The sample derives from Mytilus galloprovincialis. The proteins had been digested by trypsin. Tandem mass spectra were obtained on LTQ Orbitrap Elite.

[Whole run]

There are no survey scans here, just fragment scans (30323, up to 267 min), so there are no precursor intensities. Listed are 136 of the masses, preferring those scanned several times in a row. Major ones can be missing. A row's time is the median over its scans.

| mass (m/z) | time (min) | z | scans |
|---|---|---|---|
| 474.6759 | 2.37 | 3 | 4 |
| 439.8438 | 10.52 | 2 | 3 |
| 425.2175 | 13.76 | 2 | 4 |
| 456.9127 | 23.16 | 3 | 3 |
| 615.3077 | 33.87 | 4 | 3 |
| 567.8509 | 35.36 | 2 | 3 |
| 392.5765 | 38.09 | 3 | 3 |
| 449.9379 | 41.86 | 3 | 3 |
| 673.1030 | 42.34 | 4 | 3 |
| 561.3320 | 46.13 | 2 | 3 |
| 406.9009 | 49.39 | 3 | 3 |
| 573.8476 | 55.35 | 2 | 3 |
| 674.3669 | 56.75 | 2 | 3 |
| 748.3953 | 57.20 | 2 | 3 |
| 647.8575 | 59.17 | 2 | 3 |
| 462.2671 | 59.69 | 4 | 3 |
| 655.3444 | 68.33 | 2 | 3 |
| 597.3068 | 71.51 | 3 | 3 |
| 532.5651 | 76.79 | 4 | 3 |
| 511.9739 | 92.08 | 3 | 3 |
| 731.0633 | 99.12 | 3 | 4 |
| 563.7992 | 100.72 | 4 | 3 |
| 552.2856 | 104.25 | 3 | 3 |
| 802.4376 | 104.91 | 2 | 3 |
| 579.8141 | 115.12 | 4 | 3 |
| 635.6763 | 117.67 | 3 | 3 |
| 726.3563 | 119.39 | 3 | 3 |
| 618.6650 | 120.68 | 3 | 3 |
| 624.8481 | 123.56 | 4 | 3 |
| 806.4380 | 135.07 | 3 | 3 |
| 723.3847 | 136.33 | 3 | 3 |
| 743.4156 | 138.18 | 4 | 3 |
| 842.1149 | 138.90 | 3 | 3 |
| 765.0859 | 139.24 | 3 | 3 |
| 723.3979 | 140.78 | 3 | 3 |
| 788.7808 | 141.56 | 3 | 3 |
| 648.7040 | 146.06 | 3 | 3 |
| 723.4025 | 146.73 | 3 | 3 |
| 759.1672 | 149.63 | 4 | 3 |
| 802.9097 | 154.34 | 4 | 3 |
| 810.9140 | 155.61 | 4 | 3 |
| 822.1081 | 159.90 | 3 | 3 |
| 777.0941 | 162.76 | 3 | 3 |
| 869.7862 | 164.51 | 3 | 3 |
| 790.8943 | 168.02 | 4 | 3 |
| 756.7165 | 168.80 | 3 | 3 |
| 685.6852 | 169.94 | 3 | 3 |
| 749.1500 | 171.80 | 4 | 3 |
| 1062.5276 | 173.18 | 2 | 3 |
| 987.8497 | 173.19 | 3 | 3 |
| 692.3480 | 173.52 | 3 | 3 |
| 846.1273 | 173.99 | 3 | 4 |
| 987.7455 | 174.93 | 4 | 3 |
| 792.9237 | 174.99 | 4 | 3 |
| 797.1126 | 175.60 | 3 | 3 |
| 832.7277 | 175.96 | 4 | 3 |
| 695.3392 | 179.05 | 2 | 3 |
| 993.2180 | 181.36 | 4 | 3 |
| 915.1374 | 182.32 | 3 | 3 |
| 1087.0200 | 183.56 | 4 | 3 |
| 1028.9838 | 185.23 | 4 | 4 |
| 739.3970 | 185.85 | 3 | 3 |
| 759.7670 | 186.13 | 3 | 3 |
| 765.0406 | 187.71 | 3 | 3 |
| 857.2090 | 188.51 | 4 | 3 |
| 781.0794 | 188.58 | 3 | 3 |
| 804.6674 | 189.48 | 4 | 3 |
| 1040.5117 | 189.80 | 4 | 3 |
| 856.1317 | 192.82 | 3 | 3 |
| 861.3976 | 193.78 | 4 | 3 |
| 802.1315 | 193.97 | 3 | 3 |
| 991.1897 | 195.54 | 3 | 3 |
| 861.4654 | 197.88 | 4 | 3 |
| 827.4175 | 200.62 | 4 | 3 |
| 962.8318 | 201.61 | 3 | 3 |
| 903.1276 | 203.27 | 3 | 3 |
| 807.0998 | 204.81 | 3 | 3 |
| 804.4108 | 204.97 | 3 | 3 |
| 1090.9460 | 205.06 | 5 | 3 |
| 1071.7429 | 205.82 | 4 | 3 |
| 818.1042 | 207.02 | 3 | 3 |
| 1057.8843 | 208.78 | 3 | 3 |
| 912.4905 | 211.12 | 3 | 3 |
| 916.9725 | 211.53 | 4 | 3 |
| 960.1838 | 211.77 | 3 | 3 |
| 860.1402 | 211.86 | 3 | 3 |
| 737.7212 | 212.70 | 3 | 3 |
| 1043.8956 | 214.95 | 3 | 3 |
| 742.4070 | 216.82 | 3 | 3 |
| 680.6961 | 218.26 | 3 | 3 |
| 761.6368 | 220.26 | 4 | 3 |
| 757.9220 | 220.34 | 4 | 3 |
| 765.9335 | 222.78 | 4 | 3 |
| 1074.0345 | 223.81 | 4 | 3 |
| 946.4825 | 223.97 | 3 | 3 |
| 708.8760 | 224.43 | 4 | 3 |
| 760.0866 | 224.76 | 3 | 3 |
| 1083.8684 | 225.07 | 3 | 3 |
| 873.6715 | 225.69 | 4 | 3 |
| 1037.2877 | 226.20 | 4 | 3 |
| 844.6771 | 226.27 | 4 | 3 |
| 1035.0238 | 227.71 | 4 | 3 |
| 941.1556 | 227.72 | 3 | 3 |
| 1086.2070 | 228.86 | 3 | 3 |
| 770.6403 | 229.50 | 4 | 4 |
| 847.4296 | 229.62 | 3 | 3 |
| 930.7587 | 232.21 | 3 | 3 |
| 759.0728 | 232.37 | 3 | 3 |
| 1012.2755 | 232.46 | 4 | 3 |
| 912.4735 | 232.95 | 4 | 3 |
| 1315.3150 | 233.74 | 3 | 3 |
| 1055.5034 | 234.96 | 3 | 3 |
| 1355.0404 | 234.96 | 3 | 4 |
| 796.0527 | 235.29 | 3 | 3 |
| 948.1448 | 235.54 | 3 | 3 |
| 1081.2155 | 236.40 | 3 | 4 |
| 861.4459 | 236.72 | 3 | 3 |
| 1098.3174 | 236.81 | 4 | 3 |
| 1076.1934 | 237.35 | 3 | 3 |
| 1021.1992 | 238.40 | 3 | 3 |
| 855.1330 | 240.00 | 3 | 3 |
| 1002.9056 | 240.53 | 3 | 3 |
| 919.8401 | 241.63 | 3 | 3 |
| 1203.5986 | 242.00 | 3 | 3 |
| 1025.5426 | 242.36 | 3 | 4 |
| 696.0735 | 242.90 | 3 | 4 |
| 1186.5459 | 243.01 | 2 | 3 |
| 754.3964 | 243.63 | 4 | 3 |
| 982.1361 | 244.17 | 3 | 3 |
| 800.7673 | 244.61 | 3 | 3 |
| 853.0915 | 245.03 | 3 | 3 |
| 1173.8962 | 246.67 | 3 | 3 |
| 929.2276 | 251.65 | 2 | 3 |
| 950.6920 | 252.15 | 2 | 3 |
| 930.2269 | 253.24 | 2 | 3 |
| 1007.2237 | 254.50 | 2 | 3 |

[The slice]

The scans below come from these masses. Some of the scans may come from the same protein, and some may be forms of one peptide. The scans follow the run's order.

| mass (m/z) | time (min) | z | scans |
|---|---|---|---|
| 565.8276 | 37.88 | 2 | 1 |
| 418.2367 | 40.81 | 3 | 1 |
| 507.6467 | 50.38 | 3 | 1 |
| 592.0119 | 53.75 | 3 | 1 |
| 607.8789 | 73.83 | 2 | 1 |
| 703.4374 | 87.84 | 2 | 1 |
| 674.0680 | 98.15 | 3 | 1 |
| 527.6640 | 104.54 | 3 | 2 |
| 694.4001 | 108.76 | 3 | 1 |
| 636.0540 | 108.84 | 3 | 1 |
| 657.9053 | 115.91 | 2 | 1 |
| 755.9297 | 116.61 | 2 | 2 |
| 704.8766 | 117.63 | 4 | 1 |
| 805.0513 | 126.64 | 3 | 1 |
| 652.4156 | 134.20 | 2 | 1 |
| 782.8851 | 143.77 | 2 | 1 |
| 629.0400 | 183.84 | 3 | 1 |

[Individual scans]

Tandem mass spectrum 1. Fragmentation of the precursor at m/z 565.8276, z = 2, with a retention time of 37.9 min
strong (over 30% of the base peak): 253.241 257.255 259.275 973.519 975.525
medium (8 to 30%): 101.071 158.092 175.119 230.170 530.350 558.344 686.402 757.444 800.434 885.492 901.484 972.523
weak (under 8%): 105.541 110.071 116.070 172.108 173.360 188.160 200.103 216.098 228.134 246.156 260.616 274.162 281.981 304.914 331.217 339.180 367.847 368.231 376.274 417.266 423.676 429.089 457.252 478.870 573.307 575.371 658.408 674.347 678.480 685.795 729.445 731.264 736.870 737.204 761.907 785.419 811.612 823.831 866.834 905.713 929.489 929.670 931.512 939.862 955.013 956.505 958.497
Fragment ions:
mz,ion
175.119,y(1) +R
246.156,y(2) +A
573.307,y(5) +QAQ
800.434,y(7) +NL
331.217,b(1) +[TMT6plex]-T
558.344,b(3) +NL
686.402,b(4) +Q
757.444,b(5) +A
885.492,b(6) +Q
158.092,y(1)-NH3
417.266,a(2)
530.350,a(3)
658.408,a(4)
729.445,a(5)
101.071,Q immonium
230.170,cleaved tag
Call: [TMT6plex]-TNLQAQAR
Estimated confidence: 0.99
Not ruled out: none
Protein: Glutathione S-transferase (MGAL_10B053610, A0A8B6ELX0)

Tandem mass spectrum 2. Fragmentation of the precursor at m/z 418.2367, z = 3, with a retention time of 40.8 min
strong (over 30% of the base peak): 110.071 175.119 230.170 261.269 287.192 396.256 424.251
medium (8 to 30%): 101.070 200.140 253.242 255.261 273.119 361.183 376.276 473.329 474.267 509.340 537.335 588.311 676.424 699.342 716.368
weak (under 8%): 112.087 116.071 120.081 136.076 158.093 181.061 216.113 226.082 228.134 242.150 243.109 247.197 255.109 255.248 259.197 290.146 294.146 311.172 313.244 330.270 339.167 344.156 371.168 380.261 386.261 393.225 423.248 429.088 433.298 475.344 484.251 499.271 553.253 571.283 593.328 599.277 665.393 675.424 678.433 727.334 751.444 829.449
Fragment ions:
mz,ion
175.119,y(1) +R
290.146,y(2) +D
361.183,y(3) +A
474.267,y(4) +I
588.311,y(5) +N
716.368,y(6) +Q
829.449,y(7) +L
287.192,b(1) +[TMT6plex]-G
424.251,b(2) +H
537.335,b(3) +L
665.393,b(4) +Q
158.093,y(1)-NH3
273.119,y(2)-NH3
344.156,y(3)-NH3
571.283,y(5)-NH3
699.342,y(6)-NH3
259.197,a(1)
396.256,a(2)
509.340,a(3)
200.140,NI-CO internal
228.134,NI internal
242.150,LQ internal
243.109,QN internal
101.070,Q immonium
110.071,H immonium
112.087,R-NH3 immonium
230.170,cleaved tag
Call: [TMT6plex]-GHLQNIADR
Estimated confidence: 0.99
Not ruled out: none
Protein: Dynein heavy chain, axonemal (MGAL_10B071738, A0A8B6E1I1)

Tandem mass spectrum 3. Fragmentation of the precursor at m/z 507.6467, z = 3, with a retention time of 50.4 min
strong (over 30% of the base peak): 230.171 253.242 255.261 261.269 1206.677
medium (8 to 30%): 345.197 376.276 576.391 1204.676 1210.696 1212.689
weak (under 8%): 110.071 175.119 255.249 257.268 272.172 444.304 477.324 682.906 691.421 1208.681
Fragment ions:
mz,ion
376.276,y(1) +K[TMT6plex]
477.324,y(2) +T
576.391,y(3) +V
691.421,y(4) +D
345.197,b(1) +[TMT6plex]-D
230.171,cleaved tag
Call: [TMT6plex]-DQK[TMT6plex]DVTK[TMT6plex]
Estimated confidence: 0.90
Not ruled out: none
Protein: Dynein heavy chain, axonemal (MGAL_10B071738, A0A8B6E1I1)

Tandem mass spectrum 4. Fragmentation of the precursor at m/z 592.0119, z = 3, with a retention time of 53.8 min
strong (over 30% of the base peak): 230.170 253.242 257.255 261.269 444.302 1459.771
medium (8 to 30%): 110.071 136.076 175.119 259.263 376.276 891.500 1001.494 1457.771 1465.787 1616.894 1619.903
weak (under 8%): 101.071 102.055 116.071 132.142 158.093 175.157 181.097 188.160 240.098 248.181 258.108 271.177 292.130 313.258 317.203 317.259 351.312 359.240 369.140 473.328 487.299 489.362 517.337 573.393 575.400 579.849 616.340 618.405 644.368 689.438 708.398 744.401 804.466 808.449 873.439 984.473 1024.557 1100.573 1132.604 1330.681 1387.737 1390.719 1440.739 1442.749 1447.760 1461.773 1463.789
Fragment ions:
mz,ion
175.119,y(1) +R
359.240,y(3) +AI
487.299,y(4) +Q
616.340,y(5) +E
744.401,y(6) +Q
873.439,y(7) +E
1001.494,y(8) +Q
1100.573,y(9) +V
317.203,b(1) +[TMT6plex]-S
579.849,b(6)(2+)
644.368,b(7)(2+) +E
708.398,b(8)(2+) +Q
158.093,y(1)-NH3
271.177,y(2)-NH3
984.473,y(8)-NH3
101.071,Q immonium
102.055,E immonium
230.170,cleaved tag
Call: [TMT6plex]-SK[TMT6plex]VQEQEQAIR
Estimated confidence: 0.90
Not ruled out: none
Protein: TNF receptor-associated factor 2 (MGAL_10B080022, A0A8B6E7Q3)

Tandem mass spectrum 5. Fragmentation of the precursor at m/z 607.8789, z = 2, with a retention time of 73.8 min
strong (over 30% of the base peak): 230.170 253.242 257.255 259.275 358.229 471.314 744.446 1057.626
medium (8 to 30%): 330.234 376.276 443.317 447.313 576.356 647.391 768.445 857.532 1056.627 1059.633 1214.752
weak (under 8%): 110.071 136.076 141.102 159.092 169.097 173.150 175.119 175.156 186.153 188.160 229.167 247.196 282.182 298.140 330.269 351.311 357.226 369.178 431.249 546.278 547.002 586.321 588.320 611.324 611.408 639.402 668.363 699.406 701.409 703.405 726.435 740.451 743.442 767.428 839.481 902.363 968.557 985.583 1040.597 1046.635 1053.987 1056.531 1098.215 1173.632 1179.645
Fragment ions:
mz,ion
376.276,y(1) +K[TMT6plex]
447.313,y(2) +A
576.356,y(3) +E
647.391,y(4) +A
744.446,y(5) +P
857.532,y(6) +L
358.229,b(1) +[TMT6plex]-Q
471.314,b(2) +L
639.402,b(4) +PA
768.445,b(5) +E
839.481,b(6) +A
726.435,y(5)-H2O
330.234,a(1)
443.317,a(2)
611.408,a(4)
740.451,a(5)
1214.752,precursor
141.102,PA-CO internal
169.097,PA internal
282.182,LPA internal
298.140,PAE internal
369.178,PAEA internal
230.170,cleaved tag
Call: [TMT6plex]-QLPAEAK[TMT6plex]
Estimated confidence: 0.99
Not ruled out: none
Protein: Dynein heavy chain, axonemal (MGAL_10B071738, A0A8B6E1I1)

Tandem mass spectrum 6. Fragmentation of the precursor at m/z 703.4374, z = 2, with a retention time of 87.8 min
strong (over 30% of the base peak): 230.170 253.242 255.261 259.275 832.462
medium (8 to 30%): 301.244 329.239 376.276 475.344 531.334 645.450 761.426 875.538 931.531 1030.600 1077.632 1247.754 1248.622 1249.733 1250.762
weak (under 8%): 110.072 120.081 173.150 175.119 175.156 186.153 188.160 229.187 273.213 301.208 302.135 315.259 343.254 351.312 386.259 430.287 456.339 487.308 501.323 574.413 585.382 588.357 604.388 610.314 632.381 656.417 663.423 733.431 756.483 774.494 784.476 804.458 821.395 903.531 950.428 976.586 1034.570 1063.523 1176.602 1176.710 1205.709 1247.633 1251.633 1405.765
Fragment ions:
mz,ion
376.276,y(1) +K[TMT6plex]
475.344,y(2) +V
574.413,y(3) +V
645.450,y(4) +A
774.494,y(5) +E
875.538,y(6) +T
976.586,y(7) +T
1077.632,y(8) +T
329.239,b(1) +[TMT6plex]-V
430.287,b(2) +T
531.334,b(3) +T
632.381,b(4) +T
761.426,b(5) +E
832.462,b(6) +A
931.531,b(7) +V
1030.600,b(8) +V
756.483,y(5)-H2O
301.244,a(1)
604.388,a(4)
733.431,a(5)
903.531,a(7)
302.135,TEA internal
230.170,cleaved tag
Call: [TMT6plex]-VTTTEAVVK[TMT6plex]
Estimated confidence: 0.99
Not ruled out: none
Protein: Ig-like domain-containing protein (MGAL_10B063123, A0A8B6C7W9)
Likely interfering peptide: [TMT6plex]-LLEAQC[Carbamidomethyl]STVR (2+), giving y(1) 175.119, b(2) 456.339, b(3) 585.382, b(4) 656.417, b(5) 784.476, y(7) 821.395, y(9) 1063.523

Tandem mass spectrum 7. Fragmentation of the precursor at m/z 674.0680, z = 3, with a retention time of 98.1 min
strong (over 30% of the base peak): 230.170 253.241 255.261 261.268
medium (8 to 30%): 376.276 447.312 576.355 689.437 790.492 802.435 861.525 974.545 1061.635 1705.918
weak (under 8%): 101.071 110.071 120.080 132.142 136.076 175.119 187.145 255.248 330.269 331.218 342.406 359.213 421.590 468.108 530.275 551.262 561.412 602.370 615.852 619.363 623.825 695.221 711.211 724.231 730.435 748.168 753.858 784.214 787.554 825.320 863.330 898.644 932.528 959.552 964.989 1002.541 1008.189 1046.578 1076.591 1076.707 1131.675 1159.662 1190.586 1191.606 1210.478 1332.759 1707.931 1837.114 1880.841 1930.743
Fragment ions:
mz,ion
376.276,y(1) +K[TMT6plex]
447.312,y(2) +A
576.355,y(3) +E
689.437,y(4) +I
790.492,y(5) +T
861.525,y(6) +A
1061.635,y(8) +SL
359.213,b(1) +[TMT6plex]-E
959.552,b(4) +K[TMT6plex]QD
1046.578,b(5) +S
1159.662,b(6) +L
615.852,b(7)(2+) +A
331.218,a(1)
1131.675,a(6)
101.071,Q immonium
230.170,cleaved tag
Call: [TMT6plex]-EK[TMT6plex]QDSLATIEAK[TMT6plex]
Estimated confidence: 0.99
Not ruled out: none
Protein: Dynein heavy chain, axonemal (MGAL_10B071738, A0A8B6E1I1)

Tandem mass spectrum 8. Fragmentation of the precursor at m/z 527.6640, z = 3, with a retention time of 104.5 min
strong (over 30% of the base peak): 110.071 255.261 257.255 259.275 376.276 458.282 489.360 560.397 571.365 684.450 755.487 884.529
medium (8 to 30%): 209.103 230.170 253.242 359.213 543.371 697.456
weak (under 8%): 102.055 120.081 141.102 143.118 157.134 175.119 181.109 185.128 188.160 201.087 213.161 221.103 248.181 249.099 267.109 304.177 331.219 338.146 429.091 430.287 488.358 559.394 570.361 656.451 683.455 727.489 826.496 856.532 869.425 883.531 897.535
Fragment ions:
mz,ion
376.276,y(1) +K[TMT6plex]
489.360,y(2) +L
560.397,y(3) +A
697.456,y(4) +H
826.496,y(5) +E
897.535,y(6) +A
359.213,b(1) +[TMT6plex]-E
458.282,b(2) +V
571.365,b(3) +I
684.450,b(4) +I
755.487,b(5) +A
884.529,b(6) +E
331.219,a(1)
430.287,a(2)
543.371,a(3)
656.451,a(4)
727.489,a(5)
856.532,a(6)
157.134,IA-CO internal
181.109,HA-CO internal
185.128,IA internal
201.087,AE internal
209.103,HA internal
213.161,VI internal
249.099,EH-H2O internal
267.109,EH internal
338.146,AEH internal
102.055,E immonium
110.071,H immonium
230.170,cleaved tag
Call: [TMT6plex]-EVIIAEHALK[TMT6plex]
Estimated confidence: 0.99
Not ruled out: none
Protein: TNF receptor-associated factor 2 (MGAL_10B080022, A0A8B6E7Q3)

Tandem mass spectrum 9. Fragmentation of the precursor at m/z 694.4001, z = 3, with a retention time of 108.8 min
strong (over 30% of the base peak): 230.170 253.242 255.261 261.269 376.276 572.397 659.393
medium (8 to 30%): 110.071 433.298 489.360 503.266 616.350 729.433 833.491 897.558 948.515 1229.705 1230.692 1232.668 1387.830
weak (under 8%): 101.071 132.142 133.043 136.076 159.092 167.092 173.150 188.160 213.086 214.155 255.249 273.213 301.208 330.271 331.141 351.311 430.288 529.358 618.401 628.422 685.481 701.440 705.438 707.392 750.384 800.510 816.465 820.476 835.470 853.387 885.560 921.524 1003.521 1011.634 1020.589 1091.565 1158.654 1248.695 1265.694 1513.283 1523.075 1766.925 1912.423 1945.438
Fragment ions:
mz,ion
376.276,y(1) +K[TMT6plex]
489.360,y(2) +L
618.401,y(3) +E
705.438,y(4) +S
833.491,y(5) +Q
948.515,y(6) +D
1265.694,y(9) +GFI
1020.589,b(5)
1248.695,b(7) +ID
816.465,y(5)-NH3
1230.692,b(7)-H2O
101.071,Q immonium
230.170,cleaved tag
Call: [TMT6plex]-NK[TMT6plex]DGFIDQSELK[TMT6plex]
Estimated confidence: 0.99
Not ruled out: none
Protein: Calmodulin (MGAL_10B081745, A0A8B6DEW6)

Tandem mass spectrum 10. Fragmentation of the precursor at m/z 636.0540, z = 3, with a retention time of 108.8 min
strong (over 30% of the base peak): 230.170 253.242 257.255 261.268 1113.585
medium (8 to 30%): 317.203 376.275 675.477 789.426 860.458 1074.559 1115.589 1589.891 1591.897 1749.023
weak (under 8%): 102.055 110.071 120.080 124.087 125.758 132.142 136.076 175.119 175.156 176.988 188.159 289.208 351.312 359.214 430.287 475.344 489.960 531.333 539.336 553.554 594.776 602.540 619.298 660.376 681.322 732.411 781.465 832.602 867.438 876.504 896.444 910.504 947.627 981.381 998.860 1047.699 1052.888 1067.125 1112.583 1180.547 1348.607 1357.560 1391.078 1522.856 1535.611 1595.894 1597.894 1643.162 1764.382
Fragment ions:
mz,ion
376.275,y(1) +K[TMT6plex]
475.344,y(2) +V
832.602,y(3) +K[TMT6plex]
947.627,y(4) +D
317.203,b(1) +[TMT6plex]-S
430.287,b(2) +I
531.333,b(3) +T
660.376,b(4) +E
789.426,b(5) +E
860.458,b(6) +A
1074.559,b(8) +VD
289.208,a(1)
102.055,E immonium
230.170,cleaved tag
Call: [TMT6plex]-SITEEAVDK[TMT6plex]VK[TMT6plex]
Estimated confidence: 0.90
Not ruled out: none
Protein: ENTH domain-containing protein (MGAL_10B092341A, A0A8B6GQZ1)

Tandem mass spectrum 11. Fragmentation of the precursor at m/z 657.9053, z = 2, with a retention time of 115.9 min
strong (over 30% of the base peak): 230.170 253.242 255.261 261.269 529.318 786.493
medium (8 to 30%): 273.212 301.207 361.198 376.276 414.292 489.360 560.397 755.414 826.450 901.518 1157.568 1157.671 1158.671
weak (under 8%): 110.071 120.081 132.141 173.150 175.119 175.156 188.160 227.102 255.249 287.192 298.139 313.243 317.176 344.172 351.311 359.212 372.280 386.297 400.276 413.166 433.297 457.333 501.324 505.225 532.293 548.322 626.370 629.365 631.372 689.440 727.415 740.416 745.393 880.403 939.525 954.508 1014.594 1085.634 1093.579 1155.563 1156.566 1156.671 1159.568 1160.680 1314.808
Fragment ions:
mz,ion
376.276,y(1) +K[TMT6plex]
489.360,y(2) +L
560.397,y(3) +A
689.440,y(4) +E
786.493,y(5) +P
901.518,y(6) +D
301.207,b(1) +[TMT6plex]-A
414.292,b(2) +I
529.318,b(3) +D
626.370,b(4) +P
755.414,b(5) +E
826.450,b(6) +A
273.212,a(1)
386.297,a(2)
501.324,a(3)
727.415,a(5)
1314.808,precursor
298.139,PEA internal
413.166,DPEA internal
230.170,cleaved tag
Call: [TMT6plex]-AIDPEALK[TMT6plex]
Estimated confidence: 0.99
Not ruled out: none
Protein: a variant or close relative of Dynein heavy chain, axonemal (MGAL_10B071738, A0A8B6E1I1)

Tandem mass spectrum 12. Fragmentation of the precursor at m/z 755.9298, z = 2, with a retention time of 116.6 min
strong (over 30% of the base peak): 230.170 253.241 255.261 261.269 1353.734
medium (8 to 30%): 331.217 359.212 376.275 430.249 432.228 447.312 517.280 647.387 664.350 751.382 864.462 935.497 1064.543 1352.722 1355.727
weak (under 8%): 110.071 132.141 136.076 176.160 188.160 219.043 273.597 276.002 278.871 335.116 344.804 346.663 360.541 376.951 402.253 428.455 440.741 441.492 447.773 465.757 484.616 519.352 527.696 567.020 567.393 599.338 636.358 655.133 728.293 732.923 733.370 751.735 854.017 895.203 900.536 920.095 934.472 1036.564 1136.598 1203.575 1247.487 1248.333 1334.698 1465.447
Fragment ions:
mz,ion
376.275,y(1) +K[TMT6plex]
447.312,y(2) +A
647.387,y(4) +AE
359.212,b(1) +[TMT6plex]-E
430.249,b(2) +A
517.280,b(3) +S
664.350,b(4) +F
751.382,b(5) +S
864.462,b(6) +L
935.497,b(7) +A
1064.543,b(8) +E
733.370,b(5)-H2O
331.217,a(1)
402.253,a(2)
636.358,a(4)
230.170,cleaved tag
Call: [TMT6plex]-EASFSLAEAK[TMT6plex]
Estimated confidence: 0.99
Not ruled out: none
Protein: V-type H+-transporting ATPase subunit D (MGAL_10B004652, A0A8B6DJN4)

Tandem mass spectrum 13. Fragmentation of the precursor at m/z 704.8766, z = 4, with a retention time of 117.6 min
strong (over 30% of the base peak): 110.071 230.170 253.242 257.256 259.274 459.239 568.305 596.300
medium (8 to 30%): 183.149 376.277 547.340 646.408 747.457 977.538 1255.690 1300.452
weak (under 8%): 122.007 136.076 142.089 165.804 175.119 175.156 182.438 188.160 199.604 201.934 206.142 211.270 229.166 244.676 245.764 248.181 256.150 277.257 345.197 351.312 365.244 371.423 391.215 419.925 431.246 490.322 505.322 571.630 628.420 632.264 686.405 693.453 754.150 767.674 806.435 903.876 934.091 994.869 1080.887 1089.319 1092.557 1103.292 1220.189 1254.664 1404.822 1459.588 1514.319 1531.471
Fragment ions:
mz,ion
376.277,y(1) +K[TMT6plex]
490.322,y(2) +N
547.340,y(3) +G
646.408,y(4) +V
747.457,y(5) +T
977.538,y(7) +TE
345.197,b(1) +[TMT6plex]-D
459.239,b(2) +N
596.300,b(3) +H
806.435,b(5) +PI
431.246,a(2)
568.305,a(3)
110.071,H immonium
230.170,cleaved tag
Call: [TMT6plex]-DNHPIGPEFDK[TMT6plex]MTETVGNK[TMT6plex]
Estimated confidence: 0.99
Not ruled out: none
Protein: Ig-like domain-containing protein (MGAL_10B063123, A0A8B6C7W9)

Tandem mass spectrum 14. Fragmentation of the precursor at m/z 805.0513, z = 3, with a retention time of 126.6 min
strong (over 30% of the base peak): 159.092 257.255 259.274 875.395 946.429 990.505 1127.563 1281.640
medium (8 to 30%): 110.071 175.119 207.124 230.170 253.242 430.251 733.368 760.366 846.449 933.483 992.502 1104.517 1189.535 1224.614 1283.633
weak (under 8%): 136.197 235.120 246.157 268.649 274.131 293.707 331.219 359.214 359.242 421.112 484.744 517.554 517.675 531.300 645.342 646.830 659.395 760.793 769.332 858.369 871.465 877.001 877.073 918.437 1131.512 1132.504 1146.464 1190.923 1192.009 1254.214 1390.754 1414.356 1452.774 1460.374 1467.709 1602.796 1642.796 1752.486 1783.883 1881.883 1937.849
Fragment ions:
mz,ion
175.119,y(1) +R
246.157,y(2) +A
359.242,y(3) +I
733.368,y(6) +MNE
846.449,y(7) +L
933.483,y(8) +S
990.505,y(9) +G
1127.563,y(10) +H
1224.614,y(11) +P
1281.640,y(12) +G
1467.709,y(13) +W
359.214,b(1) +[TMT6plex]-E
430.251,b(2) +A
531.300,b(3) +T
645.342,b(4) +N
760.366,b(5) +D
875.395,b(6) +D
946.429,b(7) +A
1132.504,b(8) +W
1189.535,b(9) +G
858.369,b(6)-NH3
331.219,a(1)
918.437,a(7)
1104.517,a(8)
207.124,PH-CO internal
235.120,PH internal
110.071,H immonium
159.092,W immonium
230.170,cleaved tag
Call: [TMT6plex]-EATNDDAWGPHGSLMNEIAR
Estimated confidence: 0.99
Not ruled out: none
Protein: ENTH domain-containing protein (MGAL_10B092341A, A0A8B6GQZ1)

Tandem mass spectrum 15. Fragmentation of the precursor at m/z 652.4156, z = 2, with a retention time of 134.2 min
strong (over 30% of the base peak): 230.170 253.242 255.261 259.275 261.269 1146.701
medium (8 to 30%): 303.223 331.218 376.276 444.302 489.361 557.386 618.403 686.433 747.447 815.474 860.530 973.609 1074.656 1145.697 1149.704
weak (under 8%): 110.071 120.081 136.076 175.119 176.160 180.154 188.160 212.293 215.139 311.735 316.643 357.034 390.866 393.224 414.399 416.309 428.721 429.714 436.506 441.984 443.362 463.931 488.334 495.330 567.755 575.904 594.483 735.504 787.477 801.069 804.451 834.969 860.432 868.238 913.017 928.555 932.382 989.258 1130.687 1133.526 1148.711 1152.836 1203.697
Fragment ions:
mz,ion
376.276,y(1) +K[TMT6plex]
489.361,y(2) +I
618.403,y(3) +E
747.447,y(4) +E
860.530,y(5) +I
973.609,y(6) +L
331.218,b(1) +[TMT6plex]-T
444.302,b(2) +L
557.386,b(3) +I
686.433,b(4) +E
815.474,b(5) +E
928.555,b(6) +I
303.223,a(1)
416.309,a(2)
787.477,a(5)
230.170,cleaved tag
Call: [TMT6plex]-TLIEEIK[TMT6plex]
Estimated confidence: 0.90
Not ruled out: [TMT6plex]-TLIEELK[TMT6plex], probability 0.05
Leucine and isoleucine cannot be told apart here.
Protein: Dynein heavy chain, axonemal (MGAL_10B071738, A0A8B6E1I1)

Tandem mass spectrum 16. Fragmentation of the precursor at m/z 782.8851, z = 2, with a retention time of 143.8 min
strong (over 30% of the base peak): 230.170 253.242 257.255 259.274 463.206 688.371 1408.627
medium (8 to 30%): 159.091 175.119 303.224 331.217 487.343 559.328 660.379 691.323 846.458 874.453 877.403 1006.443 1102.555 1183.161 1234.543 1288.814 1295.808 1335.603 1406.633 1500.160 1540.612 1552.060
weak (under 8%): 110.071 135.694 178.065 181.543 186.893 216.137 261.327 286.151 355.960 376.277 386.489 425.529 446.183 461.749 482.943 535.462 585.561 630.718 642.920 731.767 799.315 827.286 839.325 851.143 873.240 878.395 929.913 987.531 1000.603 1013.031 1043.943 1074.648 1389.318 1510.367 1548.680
Fragment ions:
mz,ion
175.119,y(1) +R
463.206,y(3) +C[Carbamidomethyl]Q
691.323,y(5) +LD
877.403,y(6) +W
1006.443,y(7) +E
1234.543,y(9) +LD
331.217,b(1) +[TMT6plex]-T
559.328,b(3) +LD
688.371,b(4) +E
874.453,b(5) +W
987.531,b(6) +L
1102.555,b(7) +D
286.151,y(2)-NH3
446.183,y(3)-NH3
303.224,a(1)
660.379,a(4)
846.458,a(5)
159.091,W immonium
230.170,cleaved tag
Call: [TMT6plex]-TLDEWLDC[Carbamidomethyl]QR
Estimated confidence: 0.99
Not ruled out: none
Protein: Dynein heavy chain, axonemal (MGAL_10B071738, A0A8B6E1I1)

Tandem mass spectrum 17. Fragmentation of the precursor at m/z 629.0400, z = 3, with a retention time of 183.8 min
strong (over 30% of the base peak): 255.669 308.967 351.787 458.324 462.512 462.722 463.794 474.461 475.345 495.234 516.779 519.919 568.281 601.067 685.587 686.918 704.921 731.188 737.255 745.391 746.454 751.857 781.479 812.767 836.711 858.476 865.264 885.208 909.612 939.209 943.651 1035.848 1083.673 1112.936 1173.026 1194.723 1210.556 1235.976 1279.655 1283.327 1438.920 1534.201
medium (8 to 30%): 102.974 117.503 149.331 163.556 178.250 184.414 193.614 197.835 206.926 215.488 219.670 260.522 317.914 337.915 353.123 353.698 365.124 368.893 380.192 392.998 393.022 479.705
Fragment ions:
mz,ion
475.345,y(2) +VK[TMT6plex]
746.454,y(5) +EAA
745.391,b(5)
858.476,b(6) +L
458.324,y(2)-NH3
1194.723,y(10)-NH3
Call: [TMT6plex]-DLDTALPALEAAVK[TMT6plex]
Estimated confidence: 0.35
Not ruled out: none
Protein: Dynein heavy chain, axonemal (MGAL_10B071738, A0A8B6E1I1), if the peptide is right

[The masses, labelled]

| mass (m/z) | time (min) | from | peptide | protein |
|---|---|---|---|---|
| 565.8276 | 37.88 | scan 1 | [TMT6plex]-TNLQAQAR | Glutathione S-transferase (A0A8B6ELX0) |
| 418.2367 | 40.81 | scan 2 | [TMT6plex]-GHLQNIADR | Dynein heavy chain, axonemal (A0A8B6E1I1) |
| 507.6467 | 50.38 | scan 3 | [TMT6plex]-DQK[TMT6plex]DVTK[TMT6plex] | Dynein heavy chain, axonemal (A0A8B6E1I1) |
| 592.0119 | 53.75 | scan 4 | [TMT6plex]-SK[TMT6plex]VQEQEQAIR | TNF receptor-associated factor 2 (A0A8B6E7Q3) |
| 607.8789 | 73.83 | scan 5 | [TMT6plex]-QLPAEAK[TMT6plex] | Dynein heavy chain, axonemal (A0A8B6E1I1) |
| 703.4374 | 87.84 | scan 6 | [TMT6plex]-VTTTEAVVK[TMT6plex] | Ig-like domain-containing protein (A0A8B6C7W9) |
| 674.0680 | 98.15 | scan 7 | [TMT6plex]-EK[TMT6plex]QDSLATIEAK[TMT6plex] | Dynein heavy chain, axonemal (A0A8B6E1I1) |
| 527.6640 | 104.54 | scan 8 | [TMT6plex]-EVIIAEHALK[TMT6plex] | TNF receptor-associated factor 2 (A0A8B6E7Q3) |
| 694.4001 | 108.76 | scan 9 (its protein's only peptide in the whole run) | [TMT6plex]-NK[TMT6plex]DGFIDQSELK[TMT6plex] | Calmodulin (A0A8B6DEW6) (rests on one peptide) |
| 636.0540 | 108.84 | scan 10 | [TMT6plex]-SITEEAVDK[TMT6plex]VK[TMT6plex] | ENTH domain-containing protein (A0A8B6GQZ1) |
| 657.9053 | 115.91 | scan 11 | [TMT6plex]-AIDPEALK[TMT6plex] | a variant or close relative of Dynein heavy chain, axonemal (A0A8B6E1I1) |
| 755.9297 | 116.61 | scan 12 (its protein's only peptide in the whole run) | [TMT6plex]-EASFSLAEAK[TMT6plex] | V-type H+-transporting ATPase subunit D (A0A8B6DJN4) (rests on one peptide) |
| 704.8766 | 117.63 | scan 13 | [TMT6plex]-DNHPIGPEFDK[TMT6plex]MTETVGNK[TMT6plex] | Ig-like domain-containing protein (A0A8B6C7W9) |
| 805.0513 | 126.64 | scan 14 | [TMT6plex]-EATNDDAWGPHGSLMNEIAR | ENTH domain-containing protein (A0A8B6GQZ1) |
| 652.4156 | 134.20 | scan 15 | [TMT6plex]-TLIEEIK[TMT6plex] | Dynein heavy chain, axonemal (A0A8B6E1I1) |
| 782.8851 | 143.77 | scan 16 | [TMT6plex]-TLDEWLDC[Carbamidomethyl]QR | Dynein heavy chain, axonemal (A0A8B6E1I1) |
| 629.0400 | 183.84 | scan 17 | [TMT6plex]-DLDTALPALEAAVK[TMT6plex] (only a guess) | Dynein heavy chain, axonemal (A0A8B6E1I1), if the peptide is right |

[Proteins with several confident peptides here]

- Scans 2, 3, 5, 7, 11, 15 and 16: 7 peptides of Dynein heavy chain, axonemal (MGAL_10B071738, A0A8B6E1I1) or of its close relatives. Scan 17 may belong here too.
- Scans 4 and 8: 2 peptides of TNF receptor-associated factor 2 (MGAL_10B080022, A0A8B6E7Q3). These scans cover residues 272-282 and 370-379 of its 560 residues.
- Scans 6 and 13: 2 peptides of Ig-like domain-containing protein (MGAL_10B063123, A0A8B6C7W9). These scans cover residues 60-78 and 121-129 of its 377 residues.
- Scans 10 and 14: 2 peptides of ENTH domain-containing protein (MGAL_10B092341A, A0A8B6GQZ1). These scans cover residues 32-51 and 203-213 of its 332 residues.